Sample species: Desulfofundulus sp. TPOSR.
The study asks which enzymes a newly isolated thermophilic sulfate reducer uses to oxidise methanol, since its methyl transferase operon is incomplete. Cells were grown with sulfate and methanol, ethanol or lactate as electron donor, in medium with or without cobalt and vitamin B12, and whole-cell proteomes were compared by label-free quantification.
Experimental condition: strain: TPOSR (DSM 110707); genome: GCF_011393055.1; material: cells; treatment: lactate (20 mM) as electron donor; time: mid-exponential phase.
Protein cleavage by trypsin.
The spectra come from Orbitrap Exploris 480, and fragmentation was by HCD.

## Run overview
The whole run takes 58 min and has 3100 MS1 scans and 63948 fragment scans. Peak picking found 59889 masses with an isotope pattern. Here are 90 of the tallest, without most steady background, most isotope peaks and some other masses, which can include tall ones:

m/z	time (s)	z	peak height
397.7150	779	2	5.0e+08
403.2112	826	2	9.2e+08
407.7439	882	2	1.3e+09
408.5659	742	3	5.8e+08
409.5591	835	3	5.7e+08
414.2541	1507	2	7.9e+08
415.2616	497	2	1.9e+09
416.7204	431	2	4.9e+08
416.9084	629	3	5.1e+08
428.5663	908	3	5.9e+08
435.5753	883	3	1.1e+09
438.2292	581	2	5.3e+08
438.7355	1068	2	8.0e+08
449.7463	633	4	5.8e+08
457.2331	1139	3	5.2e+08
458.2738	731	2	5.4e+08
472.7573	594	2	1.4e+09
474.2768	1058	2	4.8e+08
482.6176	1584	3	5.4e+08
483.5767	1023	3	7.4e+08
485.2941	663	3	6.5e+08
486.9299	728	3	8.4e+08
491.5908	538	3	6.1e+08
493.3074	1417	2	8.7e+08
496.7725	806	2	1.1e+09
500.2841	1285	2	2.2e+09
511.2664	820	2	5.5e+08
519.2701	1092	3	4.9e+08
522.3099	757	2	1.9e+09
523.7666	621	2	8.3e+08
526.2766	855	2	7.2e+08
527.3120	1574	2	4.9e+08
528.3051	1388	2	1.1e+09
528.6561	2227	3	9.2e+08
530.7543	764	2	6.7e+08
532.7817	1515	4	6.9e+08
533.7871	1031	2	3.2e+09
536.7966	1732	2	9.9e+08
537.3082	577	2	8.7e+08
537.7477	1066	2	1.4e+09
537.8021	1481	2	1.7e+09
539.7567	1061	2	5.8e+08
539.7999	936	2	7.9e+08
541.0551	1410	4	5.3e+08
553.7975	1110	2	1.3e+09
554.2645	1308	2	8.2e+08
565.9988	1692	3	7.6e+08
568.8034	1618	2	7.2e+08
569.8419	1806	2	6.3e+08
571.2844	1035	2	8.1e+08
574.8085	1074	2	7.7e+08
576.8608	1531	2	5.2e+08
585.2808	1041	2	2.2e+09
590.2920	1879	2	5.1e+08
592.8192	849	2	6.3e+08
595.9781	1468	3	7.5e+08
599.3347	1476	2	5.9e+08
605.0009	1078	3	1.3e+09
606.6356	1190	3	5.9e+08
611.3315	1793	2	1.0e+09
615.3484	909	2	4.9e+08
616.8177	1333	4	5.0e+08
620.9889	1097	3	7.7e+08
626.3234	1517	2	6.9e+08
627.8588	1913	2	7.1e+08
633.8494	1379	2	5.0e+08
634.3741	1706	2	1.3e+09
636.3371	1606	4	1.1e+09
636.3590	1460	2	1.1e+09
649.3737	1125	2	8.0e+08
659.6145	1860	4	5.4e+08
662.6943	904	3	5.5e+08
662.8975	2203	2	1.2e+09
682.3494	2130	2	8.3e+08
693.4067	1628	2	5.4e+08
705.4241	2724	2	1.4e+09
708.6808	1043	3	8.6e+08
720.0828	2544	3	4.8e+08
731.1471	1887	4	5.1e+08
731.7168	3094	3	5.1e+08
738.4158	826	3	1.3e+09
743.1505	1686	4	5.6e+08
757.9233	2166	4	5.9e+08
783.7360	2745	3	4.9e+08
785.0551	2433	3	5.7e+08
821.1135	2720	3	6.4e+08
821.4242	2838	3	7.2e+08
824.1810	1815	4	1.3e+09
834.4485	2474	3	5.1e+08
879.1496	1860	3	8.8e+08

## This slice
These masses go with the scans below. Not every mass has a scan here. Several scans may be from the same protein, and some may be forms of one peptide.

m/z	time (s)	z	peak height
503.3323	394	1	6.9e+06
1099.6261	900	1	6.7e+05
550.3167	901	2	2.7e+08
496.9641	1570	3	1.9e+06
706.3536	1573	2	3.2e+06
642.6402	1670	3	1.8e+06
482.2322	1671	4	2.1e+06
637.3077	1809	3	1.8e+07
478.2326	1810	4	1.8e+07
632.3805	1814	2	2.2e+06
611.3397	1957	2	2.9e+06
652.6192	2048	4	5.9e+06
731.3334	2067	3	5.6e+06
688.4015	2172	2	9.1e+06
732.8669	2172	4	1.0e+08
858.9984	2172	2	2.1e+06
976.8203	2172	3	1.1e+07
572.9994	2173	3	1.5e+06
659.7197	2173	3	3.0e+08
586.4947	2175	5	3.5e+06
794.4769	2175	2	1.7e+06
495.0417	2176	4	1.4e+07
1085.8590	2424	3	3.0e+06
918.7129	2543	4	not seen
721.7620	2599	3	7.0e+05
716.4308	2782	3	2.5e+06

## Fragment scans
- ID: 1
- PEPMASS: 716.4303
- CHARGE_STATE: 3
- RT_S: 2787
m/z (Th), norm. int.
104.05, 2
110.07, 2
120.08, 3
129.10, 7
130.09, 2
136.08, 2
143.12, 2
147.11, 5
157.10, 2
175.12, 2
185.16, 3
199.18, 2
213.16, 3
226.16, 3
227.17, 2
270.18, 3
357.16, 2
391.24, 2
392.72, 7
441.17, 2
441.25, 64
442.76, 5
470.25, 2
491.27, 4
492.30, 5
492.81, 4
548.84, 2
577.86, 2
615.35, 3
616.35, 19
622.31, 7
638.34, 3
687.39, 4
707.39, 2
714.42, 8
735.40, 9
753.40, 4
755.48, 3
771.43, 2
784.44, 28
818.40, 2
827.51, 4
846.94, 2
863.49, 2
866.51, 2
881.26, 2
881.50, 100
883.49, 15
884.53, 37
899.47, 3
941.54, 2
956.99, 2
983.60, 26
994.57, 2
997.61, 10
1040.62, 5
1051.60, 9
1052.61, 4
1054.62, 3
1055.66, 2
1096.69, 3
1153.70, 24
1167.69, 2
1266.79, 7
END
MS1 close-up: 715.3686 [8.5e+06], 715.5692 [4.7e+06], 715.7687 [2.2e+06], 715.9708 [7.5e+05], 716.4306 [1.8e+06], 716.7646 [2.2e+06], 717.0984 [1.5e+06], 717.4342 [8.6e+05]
Leading candidate: VGLPKFLEVIGLPPAPQMIK (confident)
From: Dissimilatory sulfite reductase alpha subunit (SAMN02745219_00872, A0A1M6D9M2, Desulfofundulus thermosubterraneus)
Ion assignments:
- imm(M), 104.05
- imm(F), 120.08
- a2, 129.10
- y1-NH3, 130.09
- y1, 147.11
- b2, 157.10
- internal VI-CO, 185.16
- internal VI, 213.16
- internal PK, 226.16
- b3, 270.18
- y3, 391.24
- y7^2, 392.72
- y8^2, 441.25
- b8^2, 442.76
- internal PQMI, 470.25
- internal PPAPQ, 491.27
- b9^2, 492.30
- b10^2, 548.84
- internal PKFLE, 615.35
- y5, 616.35
- internal PPAPQM, 622.31
- internal PAPQMI, 638.34
- y6, 687.39
- internal PKFLEV, 714.42
- b7, 755.48
- y7, 784.44
- b8-H2O, 866.51
- y8, 881.50
- b8, 884.53
- b9, 983.60
- y9, 994.57
- y10, 1051.60
- b10, 1096.69
- b11, 1153.70
- b12, 1266.79

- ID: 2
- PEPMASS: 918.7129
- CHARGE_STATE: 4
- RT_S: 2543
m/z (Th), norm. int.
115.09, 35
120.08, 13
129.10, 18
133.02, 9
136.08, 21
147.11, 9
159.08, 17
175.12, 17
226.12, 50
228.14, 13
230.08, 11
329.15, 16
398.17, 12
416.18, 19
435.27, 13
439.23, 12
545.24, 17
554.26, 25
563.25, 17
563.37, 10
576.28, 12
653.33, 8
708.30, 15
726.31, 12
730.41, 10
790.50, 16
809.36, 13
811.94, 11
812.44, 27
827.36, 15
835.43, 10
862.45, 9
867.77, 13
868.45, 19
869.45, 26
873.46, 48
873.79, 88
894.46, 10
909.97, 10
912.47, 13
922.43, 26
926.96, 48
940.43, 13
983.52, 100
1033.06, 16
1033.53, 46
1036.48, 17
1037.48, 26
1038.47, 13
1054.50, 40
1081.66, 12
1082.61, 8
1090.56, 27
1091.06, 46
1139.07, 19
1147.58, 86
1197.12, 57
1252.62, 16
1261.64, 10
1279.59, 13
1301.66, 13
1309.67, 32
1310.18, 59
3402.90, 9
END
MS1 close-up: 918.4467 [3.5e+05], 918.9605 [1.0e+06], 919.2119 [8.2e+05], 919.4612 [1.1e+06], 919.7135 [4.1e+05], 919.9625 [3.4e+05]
Leading candidate: unidentified

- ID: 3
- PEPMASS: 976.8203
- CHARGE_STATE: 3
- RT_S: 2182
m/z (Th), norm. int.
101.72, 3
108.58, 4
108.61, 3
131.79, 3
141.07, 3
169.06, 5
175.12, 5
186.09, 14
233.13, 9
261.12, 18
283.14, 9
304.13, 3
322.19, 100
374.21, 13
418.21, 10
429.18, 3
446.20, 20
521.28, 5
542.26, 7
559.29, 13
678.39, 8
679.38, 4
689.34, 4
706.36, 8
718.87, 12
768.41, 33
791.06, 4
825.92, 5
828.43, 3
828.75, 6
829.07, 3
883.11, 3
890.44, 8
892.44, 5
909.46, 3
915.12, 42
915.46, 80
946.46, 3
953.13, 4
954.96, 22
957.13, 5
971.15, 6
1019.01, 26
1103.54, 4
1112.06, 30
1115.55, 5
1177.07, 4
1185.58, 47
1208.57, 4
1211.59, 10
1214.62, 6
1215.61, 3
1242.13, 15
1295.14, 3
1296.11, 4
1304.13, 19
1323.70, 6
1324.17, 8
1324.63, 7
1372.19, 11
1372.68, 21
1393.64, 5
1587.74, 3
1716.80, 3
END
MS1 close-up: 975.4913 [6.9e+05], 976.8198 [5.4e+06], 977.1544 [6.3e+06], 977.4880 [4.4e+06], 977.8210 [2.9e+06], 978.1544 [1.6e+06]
Leading candidate: ANPYIFWKEEDVPGGFERDIKDFR (confident)
From: Dissimilatory sulfite reductase alpha subunit (SAMN02745219_00872, A0A1M6D9M2, Desulfofundulus thermosubterraneus)
Ion assignments:
- b2-NH3, 169.06
- y1, 175.12
- b2, 186.09
- internal PY-CO, 233.13
- internal PY, 261.12
- b3, 283.14
- y2, 322.19
- internal PYI, 374.21
- a4, 418.21
- b4-NH3, 429.18
- b4, 446.20
- internal PYIF, 521.28
- b5-NH3, 542.26
- b5, 559.29
- y5, 678.39
- b6-NH3, 689.34
- b6, 706.36
- y12^2, 718.87
- y13^2, 768.41
- y14^2, 825.92
- y15^2, 890.44
- b7, 892.44
- y22^3, 915.12
- y22^3+i, 915.46
- y16-NH3^2, 946.46
- y23^3, 953.13
- y16^2, 954.96
- precursor-NH3^3, 971.15
- y17^2, 1019.01
- y18-NH3^2, 1103.54
- y18^2, 1112.06
- y19-NH3^2, 1177.07
- y19^2, 1185.58
- y20^2, 1242.13
- b22-H2O^2, 1295.14
- b22^2, 1304.13
- y22^2, 1372.19
- y22^2+i, 1372.68
- b11, 1393.64

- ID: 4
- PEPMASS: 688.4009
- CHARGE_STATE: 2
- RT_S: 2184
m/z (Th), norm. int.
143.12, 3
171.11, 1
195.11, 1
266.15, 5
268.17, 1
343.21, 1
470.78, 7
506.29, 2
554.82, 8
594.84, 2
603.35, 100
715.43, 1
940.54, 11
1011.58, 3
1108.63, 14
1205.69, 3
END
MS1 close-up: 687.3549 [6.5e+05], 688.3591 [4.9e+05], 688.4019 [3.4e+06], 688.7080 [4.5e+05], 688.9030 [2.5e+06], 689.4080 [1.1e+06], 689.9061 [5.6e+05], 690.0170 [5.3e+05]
Leading candidate: GLPPAPQMIKAPR (confident)
From: Dissimilatory sulfite reductase alpha subunit (SAMN02745219_00872, A0A1M6D9M2, Desulfofundulus thermosubterraneus)
Ion assignments:
- a2, 143.12
- b2, 171.11
- internal PP, 195.11
- internal PPA, 266.15
- b3, 268.17
- y3, 343.21
- y8^2, 470.78
- y9^2, 506.29
- y10^2, 554.82
- y11-NH3^2, 594.84
- y11^2, 603.35
- y6, 715.43
- y8, 940.54
- y9, 1011.58
- y10, 1108.63
- y11, 1205.69

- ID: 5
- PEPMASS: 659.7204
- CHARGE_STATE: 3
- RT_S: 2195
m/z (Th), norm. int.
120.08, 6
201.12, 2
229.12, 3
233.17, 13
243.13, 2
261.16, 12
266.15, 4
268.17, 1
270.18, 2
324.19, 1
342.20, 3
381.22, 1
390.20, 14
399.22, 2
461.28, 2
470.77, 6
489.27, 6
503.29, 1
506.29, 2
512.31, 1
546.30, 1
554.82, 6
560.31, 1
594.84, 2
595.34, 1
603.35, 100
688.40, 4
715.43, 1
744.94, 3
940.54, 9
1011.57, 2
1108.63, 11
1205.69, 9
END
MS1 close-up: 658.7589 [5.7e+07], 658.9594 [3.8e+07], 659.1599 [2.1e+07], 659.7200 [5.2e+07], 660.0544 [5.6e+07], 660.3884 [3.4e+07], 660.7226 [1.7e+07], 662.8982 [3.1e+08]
Relative to scan 4, the neutral mass is about 601.35 Da heavier. The two peak together, so the shorter may have broken off the longer in the ion source. Shared peaks include that scan's y6, y8, y8^2, y9^2, y10, y10^2, y11 and y11^2.
Leading candidate: FLEVIGLPPAPQMIKAPR (confident)
From: Dissimilatory sulfite reductase alpha subunit (SAMN02745219_00872, A0A1M6D9M2, Desulfofundulus thermosubterraneus)
Ion assignments:
- imm(F), 120.08
- internal EV-CO, 201.12
- internal EV, 229.12
- a2, 233.17
- internal LE, 243.13
- b2, 261.16
- internal PPA, 266.15
- internal GLP, 268.17
- internal VIG, 270.18
- internal LEV-H2O, 324.19
- internal LEV, 342.20
- b3, 390.20
- internal EVIG, 399.22
- a4, 461.28
- y8^2, 470.77
- b4, 489.27
- y9^2, 506.29
- y10^2, 554.82
- y11^2, 603.35
- y13^2, 688.40
- y6, 715.43
- y14^2, 744.94
- y8, 940.54
- y10, 1108.63
- y11, 1205.69

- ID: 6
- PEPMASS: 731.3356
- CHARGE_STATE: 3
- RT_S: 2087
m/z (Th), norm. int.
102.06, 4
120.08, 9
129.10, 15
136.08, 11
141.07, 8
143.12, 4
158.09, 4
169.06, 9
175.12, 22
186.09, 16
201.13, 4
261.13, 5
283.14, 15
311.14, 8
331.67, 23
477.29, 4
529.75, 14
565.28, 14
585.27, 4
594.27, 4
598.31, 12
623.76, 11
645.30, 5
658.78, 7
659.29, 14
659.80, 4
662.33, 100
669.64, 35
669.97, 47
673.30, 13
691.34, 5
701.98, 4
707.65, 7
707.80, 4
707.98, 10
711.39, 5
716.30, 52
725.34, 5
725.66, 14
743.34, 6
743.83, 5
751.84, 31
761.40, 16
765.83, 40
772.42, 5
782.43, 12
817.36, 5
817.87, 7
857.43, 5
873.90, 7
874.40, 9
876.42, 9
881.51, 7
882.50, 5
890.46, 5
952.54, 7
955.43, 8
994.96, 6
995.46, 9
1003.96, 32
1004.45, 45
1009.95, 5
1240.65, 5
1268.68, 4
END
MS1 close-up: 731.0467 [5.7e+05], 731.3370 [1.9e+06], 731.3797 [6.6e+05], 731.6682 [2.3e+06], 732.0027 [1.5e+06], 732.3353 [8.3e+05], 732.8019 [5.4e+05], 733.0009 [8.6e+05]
Compared with scan 3, the neutral mass is about 736.45 Da lighter. Shared peaks include that scan's b2, b3 and y1. Moved by the same mass, divided by the ion's charge: scan 3's y18^2 to 743.83 (y12^2 here), y19^2 to 817.36 (y13^2 here), y20^2 to 873.90 (y14^2 here), y22^2 to 1003.96 (y16^2 here), y22^3 to 669.64 (y16^3 here).
Leading candidate: ANPYIFWKEEDVPGGFER, carrying a potassium ion in place of a proton (+37.956 Da) at an undetermined site (probable)
From: Dissimilatory sulfite reductase alpha subunit (SAMN02745219_00872, A0A1M6D9M2, Desulfofundulus thermosubterraneus)
Ion assignments:
- imm(E), 102.06
- imm(F), 120.08
- imm(Y), 136.08
- a2, 158.09
- b2-NH3, 169.06
- y1, 175.12
- b2, 186.09
- internal PY, 261.13
- b3, 283.14
- y6^2, 331.67
- y5, 565.28
- b9-H2O^2, 585.27
- b9^2, 594.27
- y6-NH3, 645.30
- y6, 662.33
- y16^3, 669.64
- y16^3+i, 669.97
- y17^3, 707.65
- b11-NH3^2, 707.80
- y17^3+i, 707.98
- b11^2, 716.30
- precursor-H2O^3, 725.34
- precursor-NH3^3, 725.66
- y12^2, 743.83
- y7, 761.40
- b12^2, 765.83
- y13^2, 817.36
- y13^2+i, 817.87
- y14^2, 873.90
- y14^2+i, 874.40
- y8, 876.42
- y15^2, 955.43
- y16-H2O^2, 994.96
- y16-NH3^2, 995.46
- y16^2, 1003.96
- y16^2+i, 1004.45

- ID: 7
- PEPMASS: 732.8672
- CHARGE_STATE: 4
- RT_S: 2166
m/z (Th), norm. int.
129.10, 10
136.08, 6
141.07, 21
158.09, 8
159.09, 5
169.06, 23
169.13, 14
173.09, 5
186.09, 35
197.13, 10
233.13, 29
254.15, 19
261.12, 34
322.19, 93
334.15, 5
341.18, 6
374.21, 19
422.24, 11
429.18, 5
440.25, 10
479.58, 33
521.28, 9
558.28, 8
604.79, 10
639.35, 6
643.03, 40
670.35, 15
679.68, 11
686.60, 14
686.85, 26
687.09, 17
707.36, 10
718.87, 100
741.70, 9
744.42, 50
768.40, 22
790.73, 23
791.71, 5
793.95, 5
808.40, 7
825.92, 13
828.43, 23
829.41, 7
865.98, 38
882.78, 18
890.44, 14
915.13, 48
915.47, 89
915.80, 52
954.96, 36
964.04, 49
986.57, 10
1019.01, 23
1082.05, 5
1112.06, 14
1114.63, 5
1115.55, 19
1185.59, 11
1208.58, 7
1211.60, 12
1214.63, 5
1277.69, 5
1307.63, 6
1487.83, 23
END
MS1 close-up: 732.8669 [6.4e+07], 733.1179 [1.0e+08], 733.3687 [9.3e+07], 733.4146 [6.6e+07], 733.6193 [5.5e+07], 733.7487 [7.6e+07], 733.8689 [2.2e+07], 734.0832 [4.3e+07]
The same neutral mass as scan 3, at another charge and at about the same time. Recurring here: scan 3's y13^2, y14^2, y15^2, y16^2, y17^2, y18^2, y19^2 and y22^3.
Leading candidate: ANPYIFWKEEDVPGGFERDIKDFR (confident)
From: Dissimilatory sulfite reductase alpha subunit (SAMN02745219_00872, A0A1M6D9M2, Desulfofundulus thermosubterraneus)
Ion assignments:
- imm(Y), 136.08
- a2, 158.09
- imm(W), 159.09
- b2-NH3, 169.06
- internal VP-CO, 169.13
- b2, 186.09
- internal VP, 197.13
- internal PY-CO, 233.13
- internal VPG, 254.15
- internal PY, 261.12
- y2, 322.19
- internal FW, 334.15
- internal PYI, 374.21
- b4-NH3, 429.18
- y12^3, 479.58
- internal PYIF, 521.28
- y11^2, 670.35
- y17^3, 679.68
- y22^4, 686.60
- y22^4+i, 686.85
- y22^4+2i, 687.09
- internal PYIFW, 707.36
- y12^2, 718.87
- y18^3, 741.70
- y13^2, 768.40
- y19^3, 790.73
- y14^2, 825.92
- y20^3, 828.43
- y21^3, 882.78
- y15^2, 890.44
- y22^3, 915.13
- y16^2, 954.96
- y17^2, 1019.01
- y18^2, 1112.06
- y19^2, 1185.59

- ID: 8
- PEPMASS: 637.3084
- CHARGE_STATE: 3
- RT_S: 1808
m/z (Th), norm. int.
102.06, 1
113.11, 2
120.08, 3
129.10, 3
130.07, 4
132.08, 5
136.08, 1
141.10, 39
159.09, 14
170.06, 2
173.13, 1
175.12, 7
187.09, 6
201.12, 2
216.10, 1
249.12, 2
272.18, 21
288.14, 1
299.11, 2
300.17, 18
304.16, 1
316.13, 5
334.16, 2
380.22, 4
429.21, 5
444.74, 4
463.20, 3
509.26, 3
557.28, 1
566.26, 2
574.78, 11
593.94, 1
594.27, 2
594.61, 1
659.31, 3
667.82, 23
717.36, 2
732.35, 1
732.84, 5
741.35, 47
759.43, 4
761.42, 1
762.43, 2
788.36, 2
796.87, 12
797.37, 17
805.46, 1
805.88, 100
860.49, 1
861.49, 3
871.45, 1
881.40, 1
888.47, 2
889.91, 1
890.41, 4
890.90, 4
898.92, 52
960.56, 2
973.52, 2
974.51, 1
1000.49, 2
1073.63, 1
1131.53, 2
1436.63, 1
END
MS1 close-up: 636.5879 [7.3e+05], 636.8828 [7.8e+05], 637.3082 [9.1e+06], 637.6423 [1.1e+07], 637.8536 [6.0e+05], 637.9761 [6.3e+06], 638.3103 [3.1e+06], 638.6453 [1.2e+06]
Leading candidate: IWEFWMEEGKNRER (confident)
From: Dissimilatory sulfite reductase alpha subunit (SAMN02745219_00872, A0A1M6D9M2, Desulfofundulus thermosubterraneus)
Ion assignments:
- imm(E), 102.06
- imm(F), 120.08
- imm(W), 159.09
- y1, 175.12
- a2, 272.18
- internal WE-CO, 288.14
- b2, 300.17
- y2, 304.16
- internal WE, 316.13
- internal FW, 334.16
- y6^2, 380.22
- b3, 429.21
- y7^2, 444.74
- internal WEF, 463.20
- y8^2, 509.26
- y4-NH3, 557.28
- y9-NH3^2, 566.26
- y9^2, 574.78
- y10-NH3^2, 659.31
- y10^2, 667.82
- y11-H2O^2, 732.35
- y11-NH3^2, 732.84
- y11^2, 741.35
- y6, 759.43
- y12-H2O^2, 796.87
- y12-NH3^2, 797.37
- y12^2, 805.88
- y7-NH3, 871.45
- y7, 888.47
- y13-H2O^2, 889.91
- y13^2, 898.92
- y8-NH3, 1000.49
- y9-NH3, 1131.53

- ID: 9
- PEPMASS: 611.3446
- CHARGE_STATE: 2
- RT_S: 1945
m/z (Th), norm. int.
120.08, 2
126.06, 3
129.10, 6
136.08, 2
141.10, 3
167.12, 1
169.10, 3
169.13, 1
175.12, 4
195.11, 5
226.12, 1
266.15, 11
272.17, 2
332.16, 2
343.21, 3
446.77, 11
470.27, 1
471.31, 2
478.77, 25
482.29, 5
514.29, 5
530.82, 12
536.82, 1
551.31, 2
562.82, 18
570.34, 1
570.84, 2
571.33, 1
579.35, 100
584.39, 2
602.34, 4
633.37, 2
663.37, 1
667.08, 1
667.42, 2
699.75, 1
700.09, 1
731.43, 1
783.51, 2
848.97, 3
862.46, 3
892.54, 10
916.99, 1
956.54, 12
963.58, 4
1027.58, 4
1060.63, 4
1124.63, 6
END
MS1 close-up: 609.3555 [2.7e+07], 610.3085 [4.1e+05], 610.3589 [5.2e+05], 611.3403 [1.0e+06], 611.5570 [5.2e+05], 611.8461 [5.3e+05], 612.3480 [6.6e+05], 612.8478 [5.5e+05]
Leading candidate: PPAPQM(ox)IKAPR (confident)
From: Dissimilatory sulfite reductase alpha subunit (SAMN02745219_00872, A0A1M6D9M2, Desulfofundulus thermosubterraneus)
Ion assignments:
- a2, 167.12
- y1, 175.12
- b2, 195.11
- b3, 266.15
- y2, 272.17
- y3, 343.21
- y8-CH4SO^2, 446.77
- y4, 471.31
- y8^2, 478.77
- y9-CH4SO^2, 482.29
- y9^2, 514.29
- y10-CH4SO^2, 530.82
- y10^2, 562.82
- precursor-CH4SO^2, 579.35
- y5, 584.39
- precursor-H2O^2, 602.34
- y6-CH4SO, 667.42
- y6, 731.43
- b8-NH3, 862.46
- y8-CH4SO, 892.54
- y8, 956.54
- y9-CH4SO, 963.58
- y9, 1027.58
- y10-CH4SO, 1060.63
- y10, 1124.63

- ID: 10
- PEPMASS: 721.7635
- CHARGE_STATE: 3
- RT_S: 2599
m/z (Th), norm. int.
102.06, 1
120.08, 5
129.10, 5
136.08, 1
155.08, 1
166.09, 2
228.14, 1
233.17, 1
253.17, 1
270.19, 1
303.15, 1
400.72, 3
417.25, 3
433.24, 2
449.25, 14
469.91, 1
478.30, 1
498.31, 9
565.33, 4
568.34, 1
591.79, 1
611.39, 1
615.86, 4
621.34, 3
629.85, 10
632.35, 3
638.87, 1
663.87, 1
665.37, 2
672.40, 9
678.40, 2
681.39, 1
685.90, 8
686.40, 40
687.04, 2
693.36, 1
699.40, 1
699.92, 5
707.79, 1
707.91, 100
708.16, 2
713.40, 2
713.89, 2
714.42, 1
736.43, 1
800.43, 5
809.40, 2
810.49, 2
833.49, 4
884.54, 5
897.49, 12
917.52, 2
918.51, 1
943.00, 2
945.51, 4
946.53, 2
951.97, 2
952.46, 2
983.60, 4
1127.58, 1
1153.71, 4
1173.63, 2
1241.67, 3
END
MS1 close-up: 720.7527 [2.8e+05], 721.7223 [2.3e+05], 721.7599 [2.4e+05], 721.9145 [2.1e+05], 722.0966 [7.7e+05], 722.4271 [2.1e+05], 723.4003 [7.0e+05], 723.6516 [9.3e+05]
Relative to scan 1, this peptide measures about 16.00 Da heavier. Recurring here: scan 1's b3, b8, b9 and b11. Shifted by that mass, divided by the ion's charge: that scan's y5 to 632.35, y7 to 800.43, y7^2 to 400.72, y8 to 897.49, y8^2 to 449.25.
Leading candidate: VGLPKFLEVIGLPPAPQM(ox)IK (probable)
From: Dissimilatory sulfite reductase alpha subunit (SAMN02745219_00872, A0A1M6D9M2, Desulfofundulus thermosubterraneus)
Ion assignments:
- imm(E), 102.06
- imm(F), 120.08
- a2, 129.10
- b3, 270.19
- y7^2, 400.72
- y8-CH4SO^2, 417.25
- y8^2, 449.25
- b5-NH3, 478.30
- b11-H2O^2, 568.34
- y5, 632.35
- y7, 800.43
- y8-CH4SO, 833.49
- b8, 884.54
- y8, 897.49
- b9, 983.60
- b11, 1153.71

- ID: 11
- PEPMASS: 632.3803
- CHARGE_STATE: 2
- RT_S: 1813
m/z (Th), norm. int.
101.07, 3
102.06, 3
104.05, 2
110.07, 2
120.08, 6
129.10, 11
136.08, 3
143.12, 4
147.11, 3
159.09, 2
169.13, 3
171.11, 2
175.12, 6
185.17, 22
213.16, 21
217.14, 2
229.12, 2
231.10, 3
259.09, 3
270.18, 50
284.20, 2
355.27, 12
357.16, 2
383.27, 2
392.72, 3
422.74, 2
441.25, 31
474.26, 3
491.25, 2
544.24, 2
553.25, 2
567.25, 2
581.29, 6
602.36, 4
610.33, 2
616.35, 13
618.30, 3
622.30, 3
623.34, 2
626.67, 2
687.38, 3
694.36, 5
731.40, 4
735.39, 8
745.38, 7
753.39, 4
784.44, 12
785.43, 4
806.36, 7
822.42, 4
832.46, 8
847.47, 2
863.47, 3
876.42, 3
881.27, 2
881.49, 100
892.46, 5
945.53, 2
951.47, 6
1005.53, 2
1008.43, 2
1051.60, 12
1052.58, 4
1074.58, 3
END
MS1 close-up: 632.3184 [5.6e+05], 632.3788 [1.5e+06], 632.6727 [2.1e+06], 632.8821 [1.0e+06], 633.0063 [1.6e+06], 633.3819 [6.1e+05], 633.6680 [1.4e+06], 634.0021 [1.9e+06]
Against scan 1, this peptide measures about 883.52 Da lighter. Recurring here: scan 1's y1, y5, y7, y7^2, y8, y8^2 and y10. Shifted by that mass: that scan's b10 to 213.16 (b2 here), b11 to 270.18 (b3 here), b12 to 383.27 (b4 here).
Leading candidate: VIGLPPAPQMIK (confident)
From: Dissimilatory sulfite reductase alpha subunit (SAMN02745219_00872, A0A1M6D9M2, Desulfofundulus thermosubterraneus)
Ion assignments:
- imm(Q), 101.07
- imm(M), 104.05
- y1-H2O, 129.10
- internal IG-CO, 143.12
- y1, 147.11
- internal IG, 171.11
- a2, 185.17
- b2, 213.16
- b3, 270.18
- internal IGL, 284.20
- a4, 355.27
- internal PQM, 357.16
- b4, 383.27
- y7^2, 392.72
- y8^2, 441.25
- y5, 616.35
- y7, 784.44
- y8, 881.49
- y10, 1051.60

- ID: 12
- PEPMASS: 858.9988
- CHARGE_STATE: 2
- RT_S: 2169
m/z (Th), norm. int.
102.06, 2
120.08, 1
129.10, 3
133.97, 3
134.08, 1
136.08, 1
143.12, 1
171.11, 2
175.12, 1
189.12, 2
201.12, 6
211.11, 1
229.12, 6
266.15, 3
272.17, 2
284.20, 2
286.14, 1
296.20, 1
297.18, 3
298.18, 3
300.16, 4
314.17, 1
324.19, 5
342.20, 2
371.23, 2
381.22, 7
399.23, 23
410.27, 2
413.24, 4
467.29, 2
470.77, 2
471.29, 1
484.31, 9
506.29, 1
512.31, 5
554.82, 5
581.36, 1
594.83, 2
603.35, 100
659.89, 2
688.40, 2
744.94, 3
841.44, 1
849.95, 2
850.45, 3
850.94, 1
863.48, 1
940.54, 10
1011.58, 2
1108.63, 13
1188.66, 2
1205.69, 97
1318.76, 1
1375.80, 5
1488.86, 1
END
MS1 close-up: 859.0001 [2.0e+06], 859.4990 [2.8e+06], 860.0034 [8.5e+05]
Relative to scan 5, the neutral mass is about 260.16 Da lighter. The two peak together, so the shorter may have broken off the longer in the ion source. Shared peaks include scan 5's y8^2, y9^2, y10, y10^2, y11, y11^2, y13^2 and y14^2. Moved by the same mass: that scan's b4 to 229.12 (b2 here).
Leading candidate: EVIGLPPAPQMIKAPR (confident)
From: Dissimilatory sulfite reductase alpha subunit (SAMN02745219_00872, A0A1M6D9M2, Desulfofundulus thermosubterraneus)
Ion assignments:
- a1, 102.06
- internal IG-CO, 143.12
- internal IG, 171.11
- y1, 175.12
- a2, 201.12
- b2-H2O, 211.11
- b2, 229.12
- internal PPA, 266.15
- y2, 272.17
- internal IGL, 284.20
- b3-H2O, 324.19
- b3, 342.20
- a4, 371.23
- b4-H2O, 381.22
- b4, 399.23
- y8^2, 470.77
- a5, 484.31
- y9^2, 506.29
- b5, 512.31
- y10^2, 554.82
- y11-NH3^2, 594.83
- y11^2, 603.35
- y12^2, 659.89
- y13^2, 688.40
- y14^2, 744.94
- y8, 940.54
- y9, 1011.58
- y10, 1108.63
- y11-NH3, 1188.66
- y11, 1205.69
- y12, 1318.76
- y13, 1375.80
- y14, 1488.86

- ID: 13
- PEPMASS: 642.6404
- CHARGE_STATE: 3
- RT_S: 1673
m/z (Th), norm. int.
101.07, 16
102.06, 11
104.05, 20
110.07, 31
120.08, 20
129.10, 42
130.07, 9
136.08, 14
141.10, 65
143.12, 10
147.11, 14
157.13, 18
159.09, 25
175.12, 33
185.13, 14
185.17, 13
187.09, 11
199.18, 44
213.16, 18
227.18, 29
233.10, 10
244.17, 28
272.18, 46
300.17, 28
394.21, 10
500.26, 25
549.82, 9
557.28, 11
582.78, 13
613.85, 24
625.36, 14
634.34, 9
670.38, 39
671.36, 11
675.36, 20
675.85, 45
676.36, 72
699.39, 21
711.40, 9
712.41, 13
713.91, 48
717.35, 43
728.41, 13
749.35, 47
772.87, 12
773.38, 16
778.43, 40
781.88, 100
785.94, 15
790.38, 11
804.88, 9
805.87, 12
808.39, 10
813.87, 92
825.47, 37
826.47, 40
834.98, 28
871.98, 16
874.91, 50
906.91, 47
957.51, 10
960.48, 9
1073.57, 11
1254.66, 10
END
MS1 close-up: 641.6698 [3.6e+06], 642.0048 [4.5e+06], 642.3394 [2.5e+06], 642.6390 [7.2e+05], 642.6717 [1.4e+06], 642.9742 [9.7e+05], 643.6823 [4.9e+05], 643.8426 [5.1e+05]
Against scan 8, the neutral mass is about 16.00 Da heavier. The peaks in common include that scan's b2 and y1. Shifted by that mass, divided by the ion's charge: that scan's y9^2 to 582.78, y11^2 to 749.35, y12^2 to 813.87, y13^2 to 906.91.
Leading candidate: IWEFWM(ox)EEGKNRER (probable)
From: Dissimilatory sulfite reductase alpha subunit (SAMN02745219_00872, A0A1M6D9M2, Desulfofundulus thermosubterraneus)
Ion assignments:
- imm(E), 102.06
- imm(M), 104.05
- imm(F), 120.08
- imm(W), 159.09
- y1, 175.12
- a2, 272.18
- b2, 300.17
- y8-H2O^2, 500.26
- y4-NH3, 557.28
- y9^2, 582.78
- y11-CH4SO^2, 717.35
- y11^2, 749.35
- y12-CH4SO^2, 781.88
- y12^2, 813.87
- y13-CH4SO^2, 874.91
- y13^2, 906.91

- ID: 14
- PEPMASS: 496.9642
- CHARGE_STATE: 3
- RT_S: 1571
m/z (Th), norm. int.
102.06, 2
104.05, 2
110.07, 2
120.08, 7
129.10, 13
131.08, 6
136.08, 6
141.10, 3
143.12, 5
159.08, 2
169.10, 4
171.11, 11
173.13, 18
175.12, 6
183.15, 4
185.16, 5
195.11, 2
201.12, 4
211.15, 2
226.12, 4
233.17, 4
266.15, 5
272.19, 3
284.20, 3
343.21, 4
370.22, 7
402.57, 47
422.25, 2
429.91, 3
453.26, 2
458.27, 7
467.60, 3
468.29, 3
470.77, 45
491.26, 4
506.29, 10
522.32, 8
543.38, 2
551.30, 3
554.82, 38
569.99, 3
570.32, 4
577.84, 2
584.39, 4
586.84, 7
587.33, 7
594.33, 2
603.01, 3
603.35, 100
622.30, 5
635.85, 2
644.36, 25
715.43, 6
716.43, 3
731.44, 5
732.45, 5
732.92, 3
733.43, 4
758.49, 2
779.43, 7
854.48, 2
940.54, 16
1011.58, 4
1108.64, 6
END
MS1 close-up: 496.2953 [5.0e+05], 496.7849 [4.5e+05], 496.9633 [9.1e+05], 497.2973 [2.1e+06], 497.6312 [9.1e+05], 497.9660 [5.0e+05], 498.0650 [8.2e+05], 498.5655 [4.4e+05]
Relative to scan 4, the neutral mass is about 113.08 Da heavier. Shared peaks include that scan's y6, y8, y8^2, y9, y9^2, y10, y10^2 and y11^2. Moved by the same mass: scan 4's b2 to 284.20 (b3 here).
Leading candidate: IGLPPAPQMIKAPR (confident)
From: Dissimilatory sulfite reductase alpha subunit (SAMN02745219_00872, A0A1M6D9M2, Desulfofundulus thermosubterraneus)
Ion assignments:
- imm(M), 104.05
- internal PA-CO, 141.10
- a2, 143.12
- internal PA, 169.10
- b2, 171.11
- y1, 175.12
- internal LP-CO, 183.15
- internal PP, 195.11
- internal LP, 211.15
- internal PQ, 226.12
- internal PPA, 266.15
- b3, 284.20
- y3, 343.21
- y11^3, 402.57
- y7^2, 422.25
- y8^2, 470.77
- internal PPAPQ, 491.26
- y9^2, 506.29
- y10^2, 554.82
- y5, 584.39
- y11^2, 603.35
- internal PPAPQM, 622.30
- y6, 715.43
- y8, 940.54
- y9, 1011.58
- y10, 1108.64

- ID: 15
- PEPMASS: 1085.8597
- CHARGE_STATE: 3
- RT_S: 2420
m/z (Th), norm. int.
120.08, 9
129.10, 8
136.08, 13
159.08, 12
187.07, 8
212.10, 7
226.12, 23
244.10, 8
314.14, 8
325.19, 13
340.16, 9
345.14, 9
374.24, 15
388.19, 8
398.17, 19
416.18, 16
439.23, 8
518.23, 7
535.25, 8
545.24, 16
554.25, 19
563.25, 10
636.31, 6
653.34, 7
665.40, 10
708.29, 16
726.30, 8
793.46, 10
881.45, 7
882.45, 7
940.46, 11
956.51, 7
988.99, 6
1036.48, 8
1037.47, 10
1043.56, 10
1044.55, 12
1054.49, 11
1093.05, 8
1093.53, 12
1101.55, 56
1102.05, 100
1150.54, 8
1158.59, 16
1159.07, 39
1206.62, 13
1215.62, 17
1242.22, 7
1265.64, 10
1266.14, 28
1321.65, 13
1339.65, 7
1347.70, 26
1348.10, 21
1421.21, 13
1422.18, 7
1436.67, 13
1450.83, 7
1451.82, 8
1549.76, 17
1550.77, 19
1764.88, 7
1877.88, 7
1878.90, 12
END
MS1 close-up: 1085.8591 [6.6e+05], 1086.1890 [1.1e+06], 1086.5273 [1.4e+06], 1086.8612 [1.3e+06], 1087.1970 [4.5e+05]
Leading candidate: no peptide assigned

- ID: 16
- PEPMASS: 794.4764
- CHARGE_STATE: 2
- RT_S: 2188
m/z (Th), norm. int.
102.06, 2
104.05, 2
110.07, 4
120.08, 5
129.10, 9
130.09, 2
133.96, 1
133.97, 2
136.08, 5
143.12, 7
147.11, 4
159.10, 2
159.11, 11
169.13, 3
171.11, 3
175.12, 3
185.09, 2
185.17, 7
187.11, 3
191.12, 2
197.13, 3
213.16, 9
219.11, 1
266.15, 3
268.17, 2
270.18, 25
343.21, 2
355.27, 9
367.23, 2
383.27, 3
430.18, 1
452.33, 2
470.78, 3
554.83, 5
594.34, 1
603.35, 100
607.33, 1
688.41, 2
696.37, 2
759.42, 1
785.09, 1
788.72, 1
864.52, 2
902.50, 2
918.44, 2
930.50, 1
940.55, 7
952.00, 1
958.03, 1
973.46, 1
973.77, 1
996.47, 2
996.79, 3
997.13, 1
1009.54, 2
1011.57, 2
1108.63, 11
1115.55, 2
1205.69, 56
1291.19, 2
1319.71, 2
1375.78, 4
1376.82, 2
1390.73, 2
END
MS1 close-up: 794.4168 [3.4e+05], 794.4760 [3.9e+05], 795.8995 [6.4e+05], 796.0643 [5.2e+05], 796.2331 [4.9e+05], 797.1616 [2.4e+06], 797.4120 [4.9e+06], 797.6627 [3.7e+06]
Compared with scan 14, this peptide measures about 99.07 Da heavier. The peaks in common include that scan's y1, y3, y8, y8^2, y9, y10, y10^2 and y11^2. Moved by the same mass: scan 14's b2 to 270.18 (b3 here), b3 to 383.27 (b4 here).
Leading candidate: VIGLPPAPQMIKAPR (confident)
From: Dissimilatory sulfite reductase alpha subunit (SAMN02745219_00872, A0A1M6D9M2, Desulfofundulus thermosubterraneus)
Ion assignments:
- imm(M), 104.05
- internal IG-CO, 143.12
- internal IG, 171.11
- y1, 175.12
- a2, 185.17
- b2, 213.16
- internal PPA, 266.15
- internal GLP, 268.17
- b3, 270.18
- y3, 343.21
- a4, 355.27
- b4, 383.27
- y8^2, 470.78
- y10^2, 554.83
- y11^2, 603.35
- y13^2, 688.41
- y8, 940.55
- y9, 1011.57
- y10, 1108.63
- y11, 1205.69
- y13, 1375.78

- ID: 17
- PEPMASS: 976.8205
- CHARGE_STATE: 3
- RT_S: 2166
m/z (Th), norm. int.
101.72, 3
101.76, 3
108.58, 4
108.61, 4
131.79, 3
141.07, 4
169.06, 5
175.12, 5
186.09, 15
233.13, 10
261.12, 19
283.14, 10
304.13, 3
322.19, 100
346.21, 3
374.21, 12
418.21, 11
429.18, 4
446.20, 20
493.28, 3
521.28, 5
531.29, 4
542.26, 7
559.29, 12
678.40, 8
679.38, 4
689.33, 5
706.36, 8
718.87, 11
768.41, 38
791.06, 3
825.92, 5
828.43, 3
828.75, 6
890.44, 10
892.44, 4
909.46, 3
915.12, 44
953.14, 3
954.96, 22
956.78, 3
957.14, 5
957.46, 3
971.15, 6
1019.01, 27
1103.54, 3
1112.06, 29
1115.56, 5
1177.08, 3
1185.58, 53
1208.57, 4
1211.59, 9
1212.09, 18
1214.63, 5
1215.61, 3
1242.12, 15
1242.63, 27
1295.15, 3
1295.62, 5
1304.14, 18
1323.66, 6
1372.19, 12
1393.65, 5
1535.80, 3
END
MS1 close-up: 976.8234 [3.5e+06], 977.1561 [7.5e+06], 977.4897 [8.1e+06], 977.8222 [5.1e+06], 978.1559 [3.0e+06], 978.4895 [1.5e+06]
Same neutral mass as scan 7, at another charge and at about the same time. Recurring here: scan 7's y13^2, y14^2, y15^2, y16^2, y17^2, y18^2, y19^2 and y22^3.
Leading candidate: ANPYIFWKEEDVPGGFERDIKDFR (confident)
From: Dissimilatory sulfite reductase alpha subunit (SAMN02745219_00872, A0A1M6D9M2, Desulfofundulus thermosubterraneus)
Ion assignments:
- b2-NH3, 169.06
- y1, 175.12
- b2, 186.09
- internal PY-CO, 233.13
- internal PY, 261.12
- b3, 283.14
- y2, 322.19
- internal PYI, 374.21
- a4, 418.21
- b4-NH3, 429.18
- b4, 446.20
- internal PYIF, 521.28
- a5, 531.29
- b5-NH3, 542.26
- b5, 559.29
- y5, 678.40
- b6-NH3, 689.33
- b6, 706.36
- y12^2, 718.87
- y13^2, 768.41
- y14^2, 825.92
- y15^2, 890.44
- b7, 892.44
- y22^3, 915.12
- y23^3, 953.14
- y16^2, 954.96
- precursor-NH3^3, 971.15
- y17^2, 1019.01
- y18-NH3^2, 1103.54
- y18^2, 1112.06
- y19-NH3^2, 1177.08
- y19^2, 1185.58
- y20^2, 1242.12
- y20^2+i, 1242.63
- b22-NH3^2, 1295.62
- b22^2, 1304.14
- y21^2, 1323.66
- y22^2, 1372.19
- b11, 1393.65
- y13, 1535.80

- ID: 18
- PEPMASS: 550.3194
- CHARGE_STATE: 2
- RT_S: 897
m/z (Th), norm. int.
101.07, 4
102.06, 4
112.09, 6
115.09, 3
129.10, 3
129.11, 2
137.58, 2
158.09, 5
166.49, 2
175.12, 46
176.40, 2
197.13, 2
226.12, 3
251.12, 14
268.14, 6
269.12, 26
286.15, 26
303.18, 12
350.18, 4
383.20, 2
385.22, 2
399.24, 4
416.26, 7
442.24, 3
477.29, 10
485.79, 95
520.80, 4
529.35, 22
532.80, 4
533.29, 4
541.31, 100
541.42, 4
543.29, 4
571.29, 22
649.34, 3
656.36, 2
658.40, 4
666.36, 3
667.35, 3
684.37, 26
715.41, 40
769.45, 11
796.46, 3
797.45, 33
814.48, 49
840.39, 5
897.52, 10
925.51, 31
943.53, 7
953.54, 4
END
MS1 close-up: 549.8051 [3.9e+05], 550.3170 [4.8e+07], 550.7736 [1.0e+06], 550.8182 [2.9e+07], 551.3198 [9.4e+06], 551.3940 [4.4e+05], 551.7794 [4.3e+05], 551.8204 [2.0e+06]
Leading candidate: ERVGELIQR (confident)
From: Dissimilatory sulfite reductase alpha subunit (SAMN02745219_00872, A0A1M6D9M2, Desulfofundulus thermosubterraneus)
Ion assignments:
- imm(Q), 101.07
- a1, 102.06
- imm(R-NH3), 112.09
- imm(R), 129.11
- y1-NH3, 158.09
- y1, 175.12
- b2-H2O, 268.14
- b2-NH3, 269.12
- b2, 286.15
- y2, 303.18
- b3, 385.22
- y3-NH3, 399.24
- y3, 416.26
- b4, 442.24
- y8-NH3^2, 477.29
- y8^2, 485.79
- y4, 529.35
- precursor-H2O^2, 541.31
- a5, 543.29
- b5, 571.29
- b6-H2O, 666.36
- b6-NH3, 667.35
- b6, 684.37
- y6, 715.41
- a7, 769.45
- b7, 797.45
- y7, 814.48
- a8, 897.52
- b8, 925.51

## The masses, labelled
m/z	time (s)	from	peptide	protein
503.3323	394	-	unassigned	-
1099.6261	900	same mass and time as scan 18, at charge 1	ERVGELIQR	Dissimilatory sulfite reductase alpha subunit (A0A1M6D9M2)
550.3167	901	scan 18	ERVGELIQR	Dissimilatory sulfite reductase alpha subunit (A0A1M6D9M2)
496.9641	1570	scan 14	IGLPPAPQMIKAPR	Dissimilatory sulfite reductase alpha subunit (A0A1M6D9M2)
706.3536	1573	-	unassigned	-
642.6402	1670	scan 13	IWEFWM(ox)EEGKNRER	Dissimilatory sulfite reductase alpha subunit (A0A1M6D9M2)
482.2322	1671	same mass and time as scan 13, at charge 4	IWEFWM(ox)EEGKNRER	Dissimilatory sulfite reductase alpha subunit (A0A1M6D9M2)
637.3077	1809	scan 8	IWEFWMEEGKNRER	Dissimilatory sulfite reductase alpha subunit (A0A1M6D9M2)
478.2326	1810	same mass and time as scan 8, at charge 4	IWEFWMEEGKNRER	Dissimilatory sulfite reductase alpha subunit (A0A1M6D9M2)
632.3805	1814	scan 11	VIGLPPAPQMIK	Dissimilatory sulfite reductase alpha subunit (A0A1M6D9M2)
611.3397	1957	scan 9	PPAPQM(ox)IKAPR	Dissimilatory sulfite reductase alpha subunit (A0A1M6D9M2)
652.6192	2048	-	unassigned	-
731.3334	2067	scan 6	ANPYIFWKEEDVPGGFER plus a potassium ion in place of a proton (+37.956 Da), site not determined	Dissimilatory sulfite reductase alpha subunit (A0A1M6D9M2)
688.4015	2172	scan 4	GLPPAPQMIKAPR	Dissimilatory sulfite reductase alpha subunit (A0A1M6D9M2)
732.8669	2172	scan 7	ANPYIFWKEEDVPGGFERDIKDFR	Dissimilatory sulfite reductase alpha subunit (A0A1M6D9M2)
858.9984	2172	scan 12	EVIGLPPAPQMIKAPR	Dissimilatory sulfite reductase alpha subunit (A0A1M6D9M2)
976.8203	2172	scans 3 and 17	ANPYIFWKEEDVPGGFERDIKDFR	Dissimilatory sulfite reductase alpha subunit (A0A1M6D9M2)
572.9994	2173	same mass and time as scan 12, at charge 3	EVIGLPPAPQMIKAPR	Dissimilatory sulfite reductase alpha subunit (A0A1M6D9M2)
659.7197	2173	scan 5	FLEVIGLPPAPQMIKAPR	Dissimilatory sulfite reductase alpha subunit (A0A1M6D9M2)
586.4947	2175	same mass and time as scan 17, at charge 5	ANPYIFWKEEDVPGGFERDIKDFR	Dissimilatory sulfite reductase alpha subunit (A0A1M6D9M2)
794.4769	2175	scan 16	VIGLPPAPQMIKAPR	Dissimilatory sulfite reductase alpha subunit (A0A1M6D9M2)
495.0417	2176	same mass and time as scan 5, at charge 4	FLEVIGLPPAPQMIKAPR	Dissimilatory sulfite reductase alpha subunit (A0A1M6D9M2)
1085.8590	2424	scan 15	unassigned	-
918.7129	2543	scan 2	unassigned	-
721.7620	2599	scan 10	VGLPKFLEVIGLPPAPQM(ox)IK	Dissimilatory sulfite reductase alpha subunit (A0A1M6D9M2)
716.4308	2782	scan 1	VGLPKFLEVIGLPPAPQMIK	Dissimilatory sulfite reductase alpha subunit (A0A1M6D9M2)

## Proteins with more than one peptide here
- Scans 1, 3, 4, 5, 6, 7, 8, 9, 10, 11, 12, 13, 14, 16, 17 and 18: 12 peptides of Dissimilatory sulfite reductase alpha subunit (SAMN02745219_00872, A0A1M6D9M2, Desulfofundulus thermosubterraneus). These scans cover residues 399-466 of its 471 residues.